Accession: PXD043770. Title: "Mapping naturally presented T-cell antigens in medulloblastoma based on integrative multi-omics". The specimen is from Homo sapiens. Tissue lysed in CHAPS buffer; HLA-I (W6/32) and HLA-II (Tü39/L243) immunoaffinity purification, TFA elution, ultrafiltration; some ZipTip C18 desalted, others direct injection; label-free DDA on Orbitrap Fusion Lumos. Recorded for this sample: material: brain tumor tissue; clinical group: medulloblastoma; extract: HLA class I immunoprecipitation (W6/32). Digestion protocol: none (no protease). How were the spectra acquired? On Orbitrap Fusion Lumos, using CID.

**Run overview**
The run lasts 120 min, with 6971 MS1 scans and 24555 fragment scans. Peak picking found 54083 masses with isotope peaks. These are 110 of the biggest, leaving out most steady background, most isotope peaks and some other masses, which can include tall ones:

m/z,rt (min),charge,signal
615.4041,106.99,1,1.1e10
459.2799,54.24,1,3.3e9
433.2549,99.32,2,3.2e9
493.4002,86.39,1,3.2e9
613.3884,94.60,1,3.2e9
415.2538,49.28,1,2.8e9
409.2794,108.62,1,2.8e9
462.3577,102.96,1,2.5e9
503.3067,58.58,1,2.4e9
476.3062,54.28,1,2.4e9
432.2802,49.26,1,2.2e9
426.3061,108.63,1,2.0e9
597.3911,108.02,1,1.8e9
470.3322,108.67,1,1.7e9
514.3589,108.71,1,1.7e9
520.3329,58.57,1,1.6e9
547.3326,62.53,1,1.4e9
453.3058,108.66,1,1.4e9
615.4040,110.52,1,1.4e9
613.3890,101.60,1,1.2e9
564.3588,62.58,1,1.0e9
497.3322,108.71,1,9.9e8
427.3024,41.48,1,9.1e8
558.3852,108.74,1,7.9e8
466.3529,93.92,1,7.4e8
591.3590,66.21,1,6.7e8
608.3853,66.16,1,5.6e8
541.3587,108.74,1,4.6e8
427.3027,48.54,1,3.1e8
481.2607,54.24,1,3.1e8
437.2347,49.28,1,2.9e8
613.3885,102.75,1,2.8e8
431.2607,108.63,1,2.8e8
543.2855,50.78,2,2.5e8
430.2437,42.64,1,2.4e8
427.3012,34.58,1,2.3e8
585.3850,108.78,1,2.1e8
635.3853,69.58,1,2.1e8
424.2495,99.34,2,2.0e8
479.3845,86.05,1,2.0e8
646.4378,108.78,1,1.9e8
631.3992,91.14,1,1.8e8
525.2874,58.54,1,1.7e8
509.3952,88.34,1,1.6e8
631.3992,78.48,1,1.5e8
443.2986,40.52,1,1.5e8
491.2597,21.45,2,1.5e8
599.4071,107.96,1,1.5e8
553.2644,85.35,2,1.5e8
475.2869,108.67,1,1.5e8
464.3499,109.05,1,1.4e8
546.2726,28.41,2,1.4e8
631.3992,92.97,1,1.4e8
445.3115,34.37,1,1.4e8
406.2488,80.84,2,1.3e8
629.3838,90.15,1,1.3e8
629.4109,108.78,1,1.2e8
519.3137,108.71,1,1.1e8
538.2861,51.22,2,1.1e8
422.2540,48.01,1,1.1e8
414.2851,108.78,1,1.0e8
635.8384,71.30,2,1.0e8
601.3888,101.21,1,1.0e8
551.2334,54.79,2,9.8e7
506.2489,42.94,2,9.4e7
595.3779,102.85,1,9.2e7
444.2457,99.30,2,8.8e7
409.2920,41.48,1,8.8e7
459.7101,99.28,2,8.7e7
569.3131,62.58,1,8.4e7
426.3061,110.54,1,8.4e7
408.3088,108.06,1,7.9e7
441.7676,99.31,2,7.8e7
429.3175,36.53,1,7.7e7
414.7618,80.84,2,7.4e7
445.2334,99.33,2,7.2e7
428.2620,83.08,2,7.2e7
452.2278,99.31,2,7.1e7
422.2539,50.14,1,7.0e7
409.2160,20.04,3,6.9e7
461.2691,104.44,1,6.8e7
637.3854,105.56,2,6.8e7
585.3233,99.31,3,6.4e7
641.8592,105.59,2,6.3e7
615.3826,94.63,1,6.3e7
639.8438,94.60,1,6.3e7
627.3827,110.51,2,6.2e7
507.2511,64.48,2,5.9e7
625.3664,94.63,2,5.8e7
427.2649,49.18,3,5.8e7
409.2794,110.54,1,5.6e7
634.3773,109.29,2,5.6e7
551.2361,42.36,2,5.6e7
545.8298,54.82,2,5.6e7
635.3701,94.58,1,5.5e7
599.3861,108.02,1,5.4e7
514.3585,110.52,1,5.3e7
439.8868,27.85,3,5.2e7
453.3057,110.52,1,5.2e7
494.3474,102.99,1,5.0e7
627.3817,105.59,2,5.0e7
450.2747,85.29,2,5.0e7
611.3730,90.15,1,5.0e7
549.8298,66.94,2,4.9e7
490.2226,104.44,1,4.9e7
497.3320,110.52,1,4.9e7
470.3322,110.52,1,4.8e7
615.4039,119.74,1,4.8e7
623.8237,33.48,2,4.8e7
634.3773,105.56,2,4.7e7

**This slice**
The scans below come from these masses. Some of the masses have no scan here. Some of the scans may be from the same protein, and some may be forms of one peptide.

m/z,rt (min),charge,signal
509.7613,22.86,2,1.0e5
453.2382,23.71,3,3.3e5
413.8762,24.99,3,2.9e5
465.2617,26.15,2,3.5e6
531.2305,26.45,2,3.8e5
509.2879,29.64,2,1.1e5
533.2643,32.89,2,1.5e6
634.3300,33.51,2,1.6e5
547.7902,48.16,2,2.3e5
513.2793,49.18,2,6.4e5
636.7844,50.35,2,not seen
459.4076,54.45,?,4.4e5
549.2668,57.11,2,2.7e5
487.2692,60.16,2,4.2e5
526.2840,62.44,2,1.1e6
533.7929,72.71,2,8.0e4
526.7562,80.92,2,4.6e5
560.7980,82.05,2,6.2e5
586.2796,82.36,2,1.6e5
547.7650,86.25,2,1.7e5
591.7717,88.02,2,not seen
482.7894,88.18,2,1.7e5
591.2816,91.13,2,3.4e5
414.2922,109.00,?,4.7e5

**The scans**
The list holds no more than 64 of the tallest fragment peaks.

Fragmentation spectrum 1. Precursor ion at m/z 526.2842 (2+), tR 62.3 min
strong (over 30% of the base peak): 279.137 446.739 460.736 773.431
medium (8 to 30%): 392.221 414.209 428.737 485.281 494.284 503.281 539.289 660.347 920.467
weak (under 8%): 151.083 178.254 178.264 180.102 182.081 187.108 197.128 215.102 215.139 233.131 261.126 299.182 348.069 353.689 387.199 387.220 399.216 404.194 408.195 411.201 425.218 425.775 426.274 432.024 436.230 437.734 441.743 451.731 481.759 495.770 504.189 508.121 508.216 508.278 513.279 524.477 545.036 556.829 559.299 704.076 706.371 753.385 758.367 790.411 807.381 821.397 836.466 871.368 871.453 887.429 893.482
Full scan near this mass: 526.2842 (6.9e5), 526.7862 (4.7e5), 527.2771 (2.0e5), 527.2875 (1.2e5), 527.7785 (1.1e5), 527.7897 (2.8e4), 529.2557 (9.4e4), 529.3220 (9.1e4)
Match: AARDVFLM[Oxidation]L
Confidence: firm
From: Kinesin-like protein KIF2A (KIF2A, O00139)
Peak labels: {"b8++": 460.736, "b7+": 773.431, "y2+": 279.137, "b6+": 660.347, "precursor-CH4SO++": 494.284, "y3+": 392.221, "b8+": 920.467, "a5+": 485.281, "y4+": 539.289, "b4+": 414.209, "b8-H2O++": 451.731, "y2-H2O+": 261.126, "y2-CH4SO+": 215.139, "int. DV-CO": 187.108, "int. FLM[Oxidation]": 408.195, "b3+": 299.182, "b5+": 513.279, "y6+": 753.385, "int. DV": 215.102, "b7++": 387.220, "y8-H2O++": 481.759}

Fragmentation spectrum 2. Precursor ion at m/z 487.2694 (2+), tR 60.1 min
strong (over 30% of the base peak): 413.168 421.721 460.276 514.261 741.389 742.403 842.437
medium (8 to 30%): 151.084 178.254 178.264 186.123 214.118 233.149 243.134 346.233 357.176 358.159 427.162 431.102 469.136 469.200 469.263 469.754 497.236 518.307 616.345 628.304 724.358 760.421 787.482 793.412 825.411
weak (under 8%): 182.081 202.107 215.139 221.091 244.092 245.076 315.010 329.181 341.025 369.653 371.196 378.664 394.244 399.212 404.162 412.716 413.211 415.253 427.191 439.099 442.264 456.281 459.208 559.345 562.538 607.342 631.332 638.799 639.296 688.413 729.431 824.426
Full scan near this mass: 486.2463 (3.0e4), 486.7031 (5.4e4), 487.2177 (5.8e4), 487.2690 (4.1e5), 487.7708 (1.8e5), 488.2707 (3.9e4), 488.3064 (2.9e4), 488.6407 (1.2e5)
Match: NVSNVNLTL
Confidence: firm
From: Nuclear receptor coactivator 2 (NCOA2, Q15596)
Peak labels: {"b5+": 514.261, "y4+": 460.276, "b7+": 741.389, "b8+": 842.437, "y7-H2O+": 742.403, "y2+": 233.149, "b6+": 628.304, "y3+": 346.233, "y7+": 760.421, "b2+": 214.118, "a2+": 186.123, "b7-NH3+": 724.358, "b5-NH3+": 497.236, "b8-NH3+": 825.411, "y4-H2O+": 442.264, "y2-H2O+": 215.139, "b8-H2O+": 824.426, "y5+": 559.345, "int. NLT": 329.181}
Probable second peptide in the scan: SVVGIPVFR (2+, m/z 487.29): b5+ 456.281, y4+ 518.307, y6+ 688.413, y7+ 787.482

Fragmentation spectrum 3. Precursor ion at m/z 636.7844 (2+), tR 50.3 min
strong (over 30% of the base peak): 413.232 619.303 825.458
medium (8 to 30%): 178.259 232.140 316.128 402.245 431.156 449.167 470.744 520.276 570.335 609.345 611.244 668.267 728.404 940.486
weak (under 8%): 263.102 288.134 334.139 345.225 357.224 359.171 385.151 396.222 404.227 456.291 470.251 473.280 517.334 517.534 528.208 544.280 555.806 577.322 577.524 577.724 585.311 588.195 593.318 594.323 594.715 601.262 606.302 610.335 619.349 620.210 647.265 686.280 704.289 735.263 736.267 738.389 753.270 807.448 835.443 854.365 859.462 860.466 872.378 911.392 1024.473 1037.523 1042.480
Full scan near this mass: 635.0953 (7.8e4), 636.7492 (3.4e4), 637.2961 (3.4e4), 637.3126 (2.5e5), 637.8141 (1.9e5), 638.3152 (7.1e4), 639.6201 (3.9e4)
Match: no confident match

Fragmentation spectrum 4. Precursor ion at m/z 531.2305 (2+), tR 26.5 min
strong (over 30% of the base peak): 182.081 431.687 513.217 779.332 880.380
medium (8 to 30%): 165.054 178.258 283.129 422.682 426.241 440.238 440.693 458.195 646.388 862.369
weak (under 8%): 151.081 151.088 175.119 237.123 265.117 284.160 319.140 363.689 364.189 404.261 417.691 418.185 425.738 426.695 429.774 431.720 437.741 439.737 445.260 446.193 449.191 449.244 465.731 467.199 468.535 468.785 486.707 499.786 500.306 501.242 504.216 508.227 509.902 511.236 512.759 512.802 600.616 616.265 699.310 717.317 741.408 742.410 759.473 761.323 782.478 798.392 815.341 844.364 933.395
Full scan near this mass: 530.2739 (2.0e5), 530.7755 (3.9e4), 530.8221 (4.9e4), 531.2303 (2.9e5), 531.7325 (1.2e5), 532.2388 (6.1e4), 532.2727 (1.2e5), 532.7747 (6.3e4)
Match: AGSERDYTY
Confidence: firm
From: Eukaryotic translation initiation factor 2 subunit 2 (EIF2S2, P20042)
Peak labels: {"b8+": 880.380, "b7+": 779.332, "y1+": 182.081, "b8-H2O++": 431.687, "y2+": 283.129, "b8-H2O+": 862.369, "b8++": 440.693, "y7-H2O++": 458.195, "y7++": 467.199, "b6+": 616.265, "b5+": 501.242, "y2-H2O+": 265.117, "y8-H2O++": 486.707, "y5+": 717.317, "y7+": 933.395, "b7-H2O+": 761.323, "y5-H2O+": 699.310, "y3+": 446.193}

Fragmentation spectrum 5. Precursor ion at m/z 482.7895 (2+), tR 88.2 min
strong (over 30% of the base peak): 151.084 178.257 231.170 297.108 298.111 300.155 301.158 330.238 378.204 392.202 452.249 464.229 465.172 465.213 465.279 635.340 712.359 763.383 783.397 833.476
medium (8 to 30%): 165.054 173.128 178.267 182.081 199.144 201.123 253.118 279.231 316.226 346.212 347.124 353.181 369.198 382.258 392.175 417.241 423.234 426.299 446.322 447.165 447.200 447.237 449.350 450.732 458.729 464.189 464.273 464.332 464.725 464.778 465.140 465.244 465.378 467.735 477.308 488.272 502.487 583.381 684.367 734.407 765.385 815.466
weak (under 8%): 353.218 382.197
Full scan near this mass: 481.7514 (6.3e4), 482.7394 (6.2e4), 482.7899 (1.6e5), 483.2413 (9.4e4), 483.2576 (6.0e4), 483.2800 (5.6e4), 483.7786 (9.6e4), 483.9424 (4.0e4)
Match: SLSTVFVVL
Confidence: firm
From: Choline/ethanolaminephosphotransferase 1 (CEPT1, Q9Y6K0)
Peak labels: {"b6+": 635.340, "y2+": 231.170, "b8+": 833.476, "y3+": 330.238, "b7+": 734.407, "b8-H2O+": 815.466, "a2+": 173.128, "b5+": 488.272, "y4+": 477.308, "b2+": 201.123}

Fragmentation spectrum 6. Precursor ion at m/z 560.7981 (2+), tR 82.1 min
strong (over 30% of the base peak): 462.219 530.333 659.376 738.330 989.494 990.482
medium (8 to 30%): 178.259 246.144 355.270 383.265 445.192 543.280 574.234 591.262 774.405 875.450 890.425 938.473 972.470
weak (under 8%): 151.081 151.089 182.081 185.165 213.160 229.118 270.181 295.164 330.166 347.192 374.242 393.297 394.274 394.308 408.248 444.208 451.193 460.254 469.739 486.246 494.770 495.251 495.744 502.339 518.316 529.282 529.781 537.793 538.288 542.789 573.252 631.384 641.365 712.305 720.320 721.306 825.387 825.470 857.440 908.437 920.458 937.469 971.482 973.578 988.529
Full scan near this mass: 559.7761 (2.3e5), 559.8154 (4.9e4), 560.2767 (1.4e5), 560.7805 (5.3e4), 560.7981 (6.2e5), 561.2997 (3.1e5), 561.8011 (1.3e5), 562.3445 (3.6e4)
Match: LVGLFEDTNL
Confidence: firm
From: Histone H3.3 (H3-3A, P84243) (or a close relative)
Peak labels: {"y9-NH3+": 990.482, "b6+": 659.376, "b9+": 989.494, "y4+": 462.219, "b5+": 530.333, "y6+": 738.330, "y5+": 591.262, "b8+": 875.450, "b4+": 383.265, "b9-NH3+": 972.470, "b7+": 774.405, "y4-NH3+": 445.192, "a4+": 355.270, "y2+": 246.144, "y5-NH3+": 574.234, "y8-H2O+": 890.425, "y6-NH3+": 721.306, "y3+": 347.192, "b9-H2O+": 971.482, "y8+": 908.437, "y4-H2O+": 444.208, "y5-H2O+": 573.252, "y6-H2O+": 720.320, "b8-H2O+": 857.440, "b3+": 270.181, "y3-NH3+": 330.166, "b2+": 213.160, "a5+": 502.339, "a2+": 185.165, "b6-H2O+": 641.365, "y2-NH3+": 229.118, "a6+": 631.384}

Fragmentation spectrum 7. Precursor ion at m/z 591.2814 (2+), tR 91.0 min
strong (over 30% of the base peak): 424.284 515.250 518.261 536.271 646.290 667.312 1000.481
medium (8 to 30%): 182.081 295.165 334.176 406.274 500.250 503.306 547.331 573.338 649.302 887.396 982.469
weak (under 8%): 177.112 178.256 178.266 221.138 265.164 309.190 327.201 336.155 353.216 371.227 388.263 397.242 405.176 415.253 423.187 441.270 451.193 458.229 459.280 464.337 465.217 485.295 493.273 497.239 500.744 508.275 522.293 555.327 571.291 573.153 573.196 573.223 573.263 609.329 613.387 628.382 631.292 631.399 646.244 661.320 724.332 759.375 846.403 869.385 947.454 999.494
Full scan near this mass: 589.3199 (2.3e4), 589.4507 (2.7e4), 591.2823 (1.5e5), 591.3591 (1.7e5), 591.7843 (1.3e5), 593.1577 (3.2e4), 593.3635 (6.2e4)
Match: SFTSIMGYLY
Confidence: firm
From: Zinc finger protein 512 (ZNF512, Q96ME7)
Peak labels: {"y5+": 646.290, "y4+": 515.250, "b6+": 667.312, "b5+": 536.271, "b9+": 1000.481, "b5-H2O+": 518.261, "y2+": 295.165, "b8+": 887.396, "b6-H2O+": 649.302, "b9-H2O+": 982.469, "int. GYL": 334.176, "y1+": 182.081, "b8-H2O+": 869.385, "y6+": 759.375, "y3+": 458.229, "b7+": 724.332, "y7+": 846.403, "a5+": 508.275, "b4-H2O+": 405.176, "b3+": 336.155, "int. IMGY": 465.217, "y8+": 947.454, "b4+": 423.187, "y4-H2O+": 497.239}

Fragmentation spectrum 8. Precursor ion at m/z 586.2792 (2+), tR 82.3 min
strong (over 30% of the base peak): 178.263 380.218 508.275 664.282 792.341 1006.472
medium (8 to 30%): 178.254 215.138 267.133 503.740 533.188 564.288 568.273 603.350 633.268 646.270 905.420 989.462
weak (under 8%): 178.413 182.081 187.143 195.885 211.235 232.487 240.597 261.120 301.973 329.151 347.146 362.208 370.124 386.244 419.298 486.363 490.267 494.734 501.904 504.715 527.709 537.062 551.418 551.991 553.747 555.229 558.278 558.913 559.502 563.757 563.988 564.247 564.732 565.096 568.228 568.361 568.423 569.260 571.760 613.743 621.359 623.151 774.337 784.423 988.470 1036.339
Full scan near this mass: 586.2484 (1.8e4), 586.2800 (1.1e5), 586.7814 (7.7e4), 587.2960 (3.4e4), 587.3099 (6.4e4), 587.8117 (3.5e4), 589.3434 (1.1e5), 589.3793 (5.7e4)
Match: EEEYLQLTF
Confidence: firm
From: WD repeat-containing protein 36 (WDR36, Q8NI36)
Peak labels: {"b6+": 792.341, "y3+": 380.218, "y4+": 508.275, "b5+": 664.282, "b8+": 1006.472, "b7+": 905.420, "y2+": 267.133, "int. LT": 215.138, "y5-H2O+": 603.350, "b4-H2O+": 533.188, "b5-H2O+": 646.270, "y5+": 621.359, "y4-H2O+": 490.267, "b3-H2O+": 370.124, "y3-H2O+": 362.208, "y6+": 784.423, "b6-H2O+": 774.337, "int. LT-CO": 187.143}

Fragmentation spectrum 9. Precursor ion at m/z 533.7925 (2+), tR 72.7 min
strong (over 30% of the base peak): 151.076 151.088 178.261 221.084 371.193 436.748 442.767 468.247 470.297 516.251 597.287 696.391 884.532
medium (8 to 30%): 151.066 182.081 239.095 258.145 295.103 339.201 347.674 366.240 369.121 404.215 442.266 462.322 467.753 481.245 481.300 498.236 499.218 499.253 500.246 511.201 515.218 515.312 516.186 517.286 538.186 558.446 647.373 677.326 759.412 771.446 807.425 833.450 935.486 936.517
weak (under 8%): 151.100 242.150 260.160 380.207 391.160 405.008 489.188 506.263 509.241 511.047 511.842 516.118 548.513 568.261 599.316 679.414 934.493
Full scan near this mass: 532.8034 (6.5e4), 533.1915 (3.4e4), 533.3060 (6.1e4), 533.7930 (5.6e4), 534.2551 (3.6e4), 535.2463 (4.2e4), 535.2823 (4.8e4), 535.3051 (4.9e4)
Match: QEIPEPLQL
Confidence: firm
From: Nuclear pore complex protein Nup205 (NUP205, Q92621)
Peak labels: {"b4+": 468.247, "b5+": 597.287, "y4+": 470.297, "b3+": 371.193, "y6+": 696.391, "b7+": 807.425, "b8+": 935.486, "int. PLQ": 339.201, "y2-H2O+": 242.150, "y2+": 260.160}

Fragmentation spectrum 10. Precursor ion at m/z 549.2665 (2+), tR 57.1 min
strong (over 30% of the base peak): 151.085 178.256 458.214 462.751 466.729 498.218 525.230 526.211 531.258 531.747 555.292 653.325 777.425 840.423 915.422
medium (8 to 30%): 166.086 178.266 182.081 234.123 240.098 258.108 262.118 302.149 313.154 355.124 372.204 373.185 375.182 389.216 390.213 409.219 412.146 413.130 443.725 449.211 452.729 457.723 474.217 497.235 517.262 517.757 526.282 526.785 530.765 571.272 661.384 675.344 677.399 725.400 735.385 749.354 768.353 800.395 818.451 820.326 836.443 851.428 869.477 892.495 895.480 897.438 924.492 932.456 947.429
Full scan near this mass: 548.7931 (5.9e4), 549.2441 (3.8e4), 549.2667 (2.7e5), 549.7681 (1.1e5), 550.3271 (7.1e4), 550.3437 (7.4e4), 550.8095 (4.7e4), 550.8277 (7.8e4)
Match: QEDGIKNFF
Confidence: firm
From: Trafficking protein particle complex subunit 2 (TRAPPC2, P0DI81)
Peak labels: {"y4+": 555.292, "b5-H2O+": 525.230, "b8-NH3+": 915.422, "b6-H2O+": 653.325, "b5-NH3+": 526.211, "y7+": 840.423, "b8-NH3++": 458.214, "b8++": 466.729, "b4-NH3+": 413.130, "y2+": 313.154, "b7-NH3+": 768.353, "b8-H2O++": 457.723, "y1+": 166.086, "y6+": 725.400, "int. KNF": 390.213, "b3-H2O+": 355.124, "b4-H2O+": 412.146, "b2-H2O+": 240.098, "b2+": 258.108}

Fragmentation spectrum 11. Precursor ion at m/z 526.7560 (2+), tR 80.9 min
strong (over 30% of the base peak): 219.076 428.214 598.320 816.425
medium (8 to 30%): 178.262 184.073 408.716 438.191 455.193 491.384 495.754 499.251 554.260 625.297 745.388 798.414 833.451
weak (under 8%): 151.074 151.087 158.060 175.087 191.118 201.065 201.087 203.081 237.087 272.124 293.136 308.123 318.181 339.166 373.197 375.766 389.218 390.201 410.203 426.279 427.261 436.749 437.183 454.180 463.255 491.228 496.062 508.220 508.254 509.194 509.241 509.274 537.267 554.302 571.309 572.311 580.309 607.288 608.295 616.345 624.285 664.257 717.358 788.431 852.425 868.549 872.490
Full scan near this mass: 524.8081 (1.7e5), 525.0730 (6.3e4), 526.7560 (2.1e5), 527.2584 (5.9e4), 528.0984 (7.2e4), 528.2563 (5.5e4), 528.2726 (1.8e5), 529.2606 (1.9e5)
Match: unidentified

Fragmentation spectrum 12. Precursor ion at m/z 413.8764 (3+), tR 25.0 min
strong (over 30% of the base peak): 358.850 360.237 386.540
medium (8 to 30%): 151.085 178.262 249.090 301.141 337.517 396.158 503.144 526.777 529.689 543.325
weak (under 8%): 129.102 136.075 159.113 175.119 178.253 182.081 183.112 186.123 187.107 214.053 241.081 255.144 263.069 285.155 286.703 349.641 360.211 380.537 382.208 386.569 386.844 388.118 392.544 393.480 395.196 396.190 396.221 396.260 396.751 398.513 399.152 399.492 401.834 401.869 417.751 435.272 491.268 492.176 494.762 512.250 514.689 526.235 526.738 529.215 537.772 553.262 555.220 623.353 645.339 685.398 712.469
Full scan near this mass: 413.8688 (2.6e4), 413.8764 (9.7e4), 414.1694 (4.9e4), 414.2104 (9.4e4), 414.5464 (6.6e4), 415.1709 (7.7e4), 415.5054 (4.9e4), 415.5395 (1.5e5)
Match: EEM[Oxidation]DRKLRF
Confidence: firm
From: V-type proton ATPase 116 kDa subunit a 1 (ATP6V0A1, Q93050)
Peak labels: {"y5++": 360.237, "b4-H2O+": 503.144, "b8++": 537.772, "b3-H2O+": 388.118, "y3+": 435.272, "y7++": 491.268, "b2-H2O+": 241.081, "y6++": 417.751, "precursor-CH4SO+++": 392.544}

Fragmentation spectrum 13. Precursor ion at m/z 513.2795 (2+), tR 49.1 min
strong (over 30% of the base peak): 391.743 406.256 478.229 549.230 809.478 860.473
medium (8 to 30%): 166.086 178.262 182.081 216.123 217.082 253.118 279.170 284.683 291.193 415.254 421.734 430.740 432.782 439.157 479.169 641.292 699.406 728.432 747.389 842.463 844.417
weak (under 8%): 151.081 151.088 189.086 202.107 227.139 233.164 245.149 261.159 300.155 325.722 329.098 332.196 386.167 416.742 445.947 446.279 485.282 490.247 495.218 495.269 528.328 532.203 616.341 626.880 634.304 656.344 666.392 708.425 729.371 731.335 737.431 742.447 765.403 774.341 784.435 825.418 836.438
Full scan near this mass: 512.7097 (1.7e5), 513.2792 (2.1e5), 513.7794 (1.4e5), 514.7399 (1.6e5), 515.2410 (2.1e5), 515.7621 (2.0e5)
Match: SETKSTLLF
Confidence: firm
From: Kinesin-1 heavy chain (KIF5B, P33176)
Peak labels: {"b8+": 860.473, "y7+": 809.478, "b7+": 747.389, "y1+": 166.086, "b8-H2O+": 842.463, "b8-H2O++": 421.734, "y2+": 279.170, "b8++": 430.740, "b2+": 217.082, "int. STLL": 415.254, "b7-H2O+": 729.371, "y2-H2O+": 261.159, "a2+": 189.086, "y6+": 708.425, "b6+": 634.304}

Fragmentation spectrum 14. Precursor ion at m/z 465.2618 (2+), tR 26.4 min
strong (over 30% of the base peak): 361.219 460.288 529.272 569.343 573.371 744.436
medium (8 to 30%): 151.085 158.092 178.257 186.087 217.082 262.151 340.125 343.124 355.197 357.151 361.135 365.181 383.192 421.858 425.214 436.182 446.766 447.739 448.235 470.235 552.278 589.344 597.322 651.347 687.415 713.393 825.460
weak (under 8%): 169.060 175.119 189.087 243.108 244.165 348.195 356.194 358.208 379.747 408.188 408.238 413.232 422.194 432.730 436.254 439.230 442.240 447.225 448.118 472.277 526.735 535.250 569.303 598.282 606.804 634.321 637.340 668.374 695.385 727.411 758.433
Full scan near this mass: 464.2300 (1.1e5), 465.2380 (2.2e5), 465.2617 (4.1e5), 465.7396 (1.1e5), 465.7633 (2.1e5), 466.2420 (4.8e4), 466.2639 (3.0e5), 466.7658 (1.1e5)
Match: NAGNIVVSR
Confidence: firm
From: Noelin (OLFM1, Q99784) (or a close relative)
Peak labels: {"y7+": 744.436, "y4+": 460.288, "y3+": 361.219, "y5+": 573.371, "y2+": 262.151, "b4+": 357.151, "b2+": 186.087, "y6+": 687.415, "a2+": 158.092, "b5+": 470.235, "b6-NH3+": 552.278, "b7-NH3+": 651.347, "b4-NH3+": 340.125, "b7+": 668.374, "y7-NH3+": 727.411, "b6+": 569.303, "y1+": 175.119, "b3+": 243.108, "y8++": 408.238, "int. AGNI": 356.194, "b2-NH3+": 169.060, "a5+": 442.240}

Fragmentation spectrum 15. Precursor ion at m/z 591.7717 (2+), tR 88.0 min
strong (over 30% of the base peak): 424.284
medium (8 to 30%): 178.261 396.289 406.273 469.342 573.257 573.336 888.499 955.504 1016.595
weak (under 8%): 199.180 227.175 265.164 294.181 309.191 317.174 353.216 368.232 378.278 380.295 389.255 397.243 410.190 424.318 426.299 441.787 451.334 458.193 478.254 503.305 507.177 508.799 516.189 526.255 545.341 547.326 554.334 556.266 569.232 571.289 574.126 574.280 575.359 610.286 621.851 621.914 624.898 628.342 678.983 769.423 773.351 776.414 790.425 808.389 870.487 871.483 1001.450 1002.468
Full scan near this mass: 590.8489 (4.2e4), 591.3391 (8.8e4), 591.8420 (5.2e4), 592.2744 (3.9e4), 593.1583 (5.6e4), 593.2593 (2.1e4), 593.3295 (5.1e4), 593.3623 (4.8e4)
Match: FFTDVYDLY
Confidence: good
From: Trafficking protein particle complex subunit 2 (TRAPPC2, P0DI81)
Peak labels: {"y4+": 573.257, "b6+": 773.351, "b5+": 610.286, "b8+": 1001.450, "y3+": 410.190}

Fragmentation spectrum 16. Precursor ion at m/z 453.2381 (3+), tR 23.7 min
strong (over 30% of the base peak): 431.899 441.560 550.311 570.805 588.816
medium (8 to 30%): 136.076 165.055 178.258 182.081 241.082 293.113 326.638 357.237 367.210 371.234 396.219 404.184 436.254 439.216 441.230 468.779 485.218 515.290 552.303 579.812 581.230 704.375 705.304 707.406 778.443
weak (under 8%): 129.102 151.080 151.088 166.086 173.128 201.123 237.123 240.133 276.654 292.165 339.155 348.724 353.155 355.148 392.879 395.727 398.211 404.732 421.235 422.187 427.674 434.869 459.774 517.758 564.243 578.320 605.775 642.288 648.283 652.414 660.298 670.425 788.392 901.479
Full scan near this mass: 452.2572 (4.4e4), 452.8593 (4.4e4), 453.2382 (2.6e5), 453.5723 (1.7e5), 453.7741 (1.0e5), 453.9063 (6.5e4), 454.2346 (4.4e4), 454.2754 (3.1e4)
Match: EEYKQKIKEY
Confidence: firm
From: Ubiquitin-conjugating enzyme E2 H (UBE2H, P62256)
Peak labels: {"b9++": 588.816, "y8++": 550.311, "b8-H2O++": 515.290, "b9-H2O++": 579.812, "imm. Y": 136.076, "y8+++": 367.210, "y4+": 552.303, "y7++": 468.779, "y1+": 182.081, "y2-H2O+": 293.113, "y3+": 439.216, "y6-NH3++": 396.219, "b2-H2O+": 241.082, "y6-H2O++": 395.727, "b6-H2O+": 788.392, "int. YK": 292.165, "b7-H2O+": 901.479, "b5-H2O+": 660.298, "y7-H2O++": 459.774, "y4++": 276.654, "y6++": 404.732}

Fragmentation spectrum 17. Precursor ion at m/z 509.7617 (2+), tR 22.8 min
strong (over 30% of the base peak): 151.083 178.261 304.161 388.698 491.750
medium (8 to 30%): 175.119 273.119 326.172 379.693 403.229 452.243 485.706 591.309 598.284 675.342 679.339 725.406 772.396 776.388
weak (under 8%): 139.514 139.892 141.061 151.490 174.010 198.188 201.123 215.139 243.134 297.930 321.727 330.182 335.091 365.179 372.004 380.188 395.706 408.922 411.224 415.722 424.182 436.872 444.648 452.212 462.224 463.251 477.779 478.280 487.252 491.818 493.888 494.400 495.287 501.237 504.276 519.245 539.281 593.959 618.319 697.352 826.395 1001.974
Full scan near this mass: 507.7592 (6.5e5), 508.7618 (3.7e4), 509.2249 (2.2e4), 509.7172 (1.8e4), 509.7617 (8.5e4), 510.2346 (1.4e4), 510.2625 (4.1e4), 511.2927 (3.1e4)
Match: EITGNTVER
Confidence: firm
From: Rho guanine nucleotide exchange factor 6 (ARHGEF6, Q15052)
Peak labels: {"y7++": 388.698, "y2+": 304.161, "y7+": 776.388, "y6+": 675.342, "y3+": 403.229, "b6-H2O+": 598.284, "b3-H2O+": 326.172, "int. TGN": 273.119, "y1+": 175.119, "y7-H2O++": 379.693, "y4+": 504.276, "y5+": 618.319, "b7-H2O+": 697.352, "b2+": 243.134, "y7-NH3++": 380.188, "a2+": 215.139, "b8-H2O+": 826.395, "y4-NH3+": 487.252}

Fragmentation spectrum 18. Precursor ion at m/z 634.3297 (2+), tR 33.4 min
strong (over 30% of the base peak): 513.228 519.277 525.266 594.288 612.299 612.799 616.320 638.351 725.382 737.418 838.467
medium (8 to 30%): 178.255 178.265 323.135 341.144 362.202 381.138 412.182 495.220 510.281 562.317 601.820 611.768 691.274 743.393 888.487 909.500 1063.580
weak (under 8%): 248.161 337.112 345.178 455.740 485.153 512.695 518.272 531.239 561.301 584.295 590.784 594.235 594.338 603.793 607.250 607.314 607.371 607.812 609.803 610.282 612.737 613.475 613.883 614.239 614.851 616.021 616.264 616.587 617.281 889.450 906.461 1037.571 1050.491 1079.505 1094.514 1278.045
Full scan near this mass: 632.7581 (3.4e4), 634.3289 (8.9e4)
Match: ETQATVIYNTK
Confidence: firm
From: Hypoxia-inducible factor 1-alpha (HIF1A, Q16665)
Peak labels: {"y4+": 525.266, "y6+": 737.418, "b6-H2O+": 612.299, "y7+": 838.467, "b7-H2O+": 725.382, "y5+": 638.351, "b5-H2O+": 513.228, "y9++": 519.277, "y3+": 362.202, "b4-H2O+": 412.182, "b7+": 743.393, "b3-H2O+": 341.144, "y8+": 909.500, "y9-H2O++": 510.281, "b8+": 906.461, "y2+": 248.161, "y9+": 1037.571, "y10-NH3++": 561.301, "y3-NH3+": 345.178, "b5+": 531.239}

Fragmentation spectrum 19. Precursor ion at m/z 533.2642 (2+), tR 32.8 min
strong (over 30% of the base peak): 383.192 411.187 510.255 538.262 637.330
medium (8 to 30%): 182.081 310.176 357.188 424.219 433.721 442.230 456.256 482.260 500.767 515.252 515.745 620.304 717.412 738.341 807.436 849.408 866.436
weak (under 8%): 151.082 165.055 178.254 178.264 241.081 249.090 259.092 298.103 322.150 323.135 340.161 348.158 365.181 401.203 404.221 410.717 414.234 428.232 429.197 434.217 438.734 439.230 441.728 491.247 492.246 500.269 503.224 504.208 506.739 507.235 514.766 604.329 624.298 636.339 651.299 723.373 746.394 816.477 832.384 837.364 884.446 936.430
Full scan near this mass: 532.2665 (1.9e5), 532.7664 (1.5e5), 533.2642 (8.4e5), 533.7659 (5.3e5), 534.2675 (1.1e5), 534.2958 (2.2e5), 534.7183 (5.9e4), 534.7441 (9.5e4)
Match: EEGLVNNKY
Confidence: firm
From: WD repeat-containing protein 36 (WDR36, Q8NI36)
Peak labels: {"y5+": 637.330, "b5-H2O+": 510.255, "b4-H2O+": 411.187, "y4+": 538.262, "b8-H2O+": 866.436, "y7+": 807.436, "y1+": 182.081, "y3+": 424.219, "int. NNK": 357.188, "y5-NH3+": 620.304, "b7-H2O+": 738.341, "y2+": 310.176, "int. VNNK": 456.256, "b8-H2O++": 433.721, "y7++": 404.221, "b8+": 884.446, "b2-H2O+": 241.081, "b6-H2O+": 624.298, "b4+": 429.197, "b3-H2O+": 298.103, "b2+": 259.092, "b8-NH3++": 434.217, "a4+": 401.203}

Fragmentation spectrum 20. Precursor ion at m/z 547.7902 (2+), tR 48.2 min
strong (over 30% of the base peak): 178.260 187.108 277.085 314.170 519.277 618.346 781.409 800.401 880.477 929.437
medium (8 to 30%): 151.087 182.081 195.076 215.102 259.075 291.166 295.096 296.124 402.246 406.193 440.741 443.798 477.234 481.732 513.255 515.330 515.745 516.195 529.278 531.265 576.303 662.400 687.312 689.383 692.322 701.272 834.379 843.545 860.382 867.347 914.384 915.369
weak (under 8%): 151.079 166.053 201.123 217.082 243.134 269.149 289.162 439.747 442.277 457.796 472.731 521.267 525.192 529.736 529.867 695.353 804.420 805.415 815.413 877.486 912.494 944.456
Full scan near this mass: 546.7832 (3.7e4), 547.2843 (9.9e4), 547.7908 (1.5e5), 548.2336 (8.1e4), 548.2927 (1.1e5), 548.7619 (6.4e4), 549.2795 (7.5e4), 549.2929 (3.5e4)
Match: DVVYVIDSGK
Confidence: firm
From: Putative ATP-dependent RNA helicase DHX57 (DHX57, Q6P158)
Peak labels: {"y7+": 781.409, "y8+": 880.477, "a2+": 187.108, "y6+": 618.346, "y5+": 519.277, "b3+": 314.170, "b2+": 215.102, "b5+": 576.303, "y4+": 406.193, "b4+": 477.234, "b6+": 689.383, "y8++": 440.741, "y3+": 291.166, "b7+": 804.420}

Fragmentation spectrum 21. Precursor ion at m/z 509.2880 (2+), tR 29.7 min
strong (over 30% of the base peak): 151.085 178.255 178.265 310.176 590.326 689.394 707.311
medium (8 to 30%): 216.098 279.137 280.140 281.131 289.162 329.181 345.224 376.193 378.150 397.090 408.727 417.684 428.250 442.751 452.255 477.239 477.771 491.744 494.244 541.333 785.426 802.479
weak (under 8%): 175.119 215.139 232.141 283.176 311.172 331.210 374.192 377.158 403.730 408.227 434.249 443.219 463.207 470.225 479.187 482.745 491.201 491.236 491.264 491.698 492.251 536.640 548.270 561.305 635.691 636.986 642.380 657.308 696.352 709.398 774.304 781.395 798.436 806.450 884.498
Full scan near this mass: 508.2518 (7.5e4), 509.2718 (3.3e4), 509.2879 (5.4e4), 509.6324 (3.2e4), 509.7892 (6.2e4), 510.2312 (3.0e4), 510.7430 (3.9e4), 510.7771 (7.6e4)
Match: NTIVITSNR
Confidence: firm
From: Protein SCAI (SCAI, Q8N9R8)
Peak labels: {"y6+": 689.394, "y5+": 590.326, "b3+": 329.181, "y7+": 802.479, "y4+": 477.239, "b4+": 428.250, "y3+": 376.193, "b2+": 216.098, "y2+": 289.162, "b5+": 541.333, "b6+": 642.380, "b3-H2O+": 311.172, "y1+": 175.119}

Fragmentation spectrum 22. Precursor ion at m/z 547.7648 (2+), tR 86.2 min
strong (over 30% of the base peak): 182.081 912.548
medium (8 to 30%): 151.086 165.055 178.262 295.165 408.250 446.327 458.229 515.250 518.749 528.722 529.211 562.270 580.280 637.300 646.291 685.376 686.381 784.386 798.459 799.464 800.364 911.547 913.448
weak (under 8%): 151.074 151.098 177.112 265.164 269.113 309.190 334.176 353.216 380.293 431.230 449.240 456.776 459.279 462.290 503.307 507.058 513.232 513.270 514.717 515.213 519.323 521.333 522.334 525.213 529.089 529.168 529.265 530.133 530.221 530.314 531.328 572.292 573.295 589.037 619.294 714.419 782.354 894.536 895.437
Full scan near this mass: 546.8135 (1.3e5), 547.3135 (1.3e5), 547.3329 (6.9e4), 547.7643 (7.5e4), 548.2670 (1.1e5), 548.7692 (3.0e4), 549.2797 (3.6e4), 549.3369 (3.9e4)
Compared with scan 7, this peptide measures about 87.03 Da lighter. Recurring here: scan 7's y1+, y2+, y3+, y4+ and y5+. Shifted by that mass: scan 7's b5+ to 449.240 (b4+ here), b6+ to 580.280 (b5+ here), b7+ to 637.300 (b6+ here), b8+ to 800.364 (b7+ here), b9+ to 913.448 (b8+ here).
Match: FTSIMGYLY
Confidence: firm
From: Zinc finger protein 512 (ZNF512, Q96ME7)
Peak labels: {"y1+": 182.081, "y2+": 295.165, "b8+": 913.448, "y4+": 515.250, "b5+": 580.280, "b7+": 800.364, "y5+": 646.291, "y3+": 458.229, "b5-H2O+": 562.270, "b6+": 637.300, "b4+": 449.240, "b4-H2O+": 431.230, "b8-H2O+": 895.437, "int. GYL": 334.176, "b7-H2O+": 782.354, "b6-H2O+": 619.294}
Probable second peptide in the scan: LLSEELLLY (2+, m/z 546.81): y3+ 408.250, y4+ 521.333, b5+ 572.292, b6+ 685.376, b7+ 798.459, b8+ 911.547

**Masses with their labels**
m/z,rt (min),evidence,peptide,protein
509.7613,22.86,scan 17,EITGNTVER,ARHGEF6
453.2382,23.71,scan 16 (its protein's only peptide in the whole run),EEYKQKIKEY,UBE2H (rests on one peptide)
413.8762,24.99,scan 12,EEM[Oxidation]DRKLRF,ATP6V0A1
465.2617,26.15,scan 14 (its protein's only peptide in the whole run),NAGNIVVSR,OLFM1 (or a close relative) (rests on one peptide)
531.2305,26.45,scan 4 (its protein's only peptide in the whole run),AGSERDYTY,EIF2S2 (rests on one peptide)
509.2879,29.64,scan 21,NTIVITSNR,SCAI
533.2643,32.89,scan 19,EEGLVNNKY,WDR36
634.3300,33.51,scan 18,ETQATVIYNTK,HIF1A
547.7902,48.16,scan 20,DVVYVIDSGK,DHX57
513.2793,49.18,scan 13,SETKSTLLF,KIF5B
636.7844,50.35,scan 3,unknown,-
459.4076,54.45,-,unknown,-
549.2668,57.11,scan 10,QEDGIKNFF,TRAPPC2
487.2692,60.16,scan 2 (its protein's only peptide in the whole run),NVSNVNLTL,NCOA2 (rests on one peptide)
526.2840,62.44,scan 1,AARDVFLM[Oxidation]L,KIF2A
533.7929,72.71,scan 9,QEIPEPLQL,NUP205
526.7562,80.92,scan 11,unknown,-
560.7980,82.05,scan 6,LVGLFEDTNL,H3-3A (or a close relative)
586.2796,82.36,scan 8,EEEYLQLTF,WDR36
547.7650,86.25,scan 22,FTSIMGYLY,ZNF512
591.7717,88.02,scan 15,FFTDVYDLY,TRAPPC2
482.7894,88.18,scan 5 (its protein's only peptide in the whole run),SLSTVFVVL,CEPT1 (rests on one peptide)
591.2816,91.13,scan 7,SFTSIMGYLY,ZNF512
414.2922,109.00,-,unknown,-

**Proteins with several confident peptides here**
- Scans 7 and 22: 2 peptides of Zinc finger protein 512 (ZNF512, Q96ME7). These scans cover residues 261-270 of its 567 residues.
- Scans 8 and 19: 2 peptides of WD repeat-containing protein 36 (WDR36, Q8NI36). These scans cover residues 136-144 and 776-784 of its 895 residues.
- Scans 10 and 15: 2 peptides of Trafficking protein particle complex subunit 2 (TRAPPC2, P0DI81). These scans cover residues 91-106 of its 140 residues.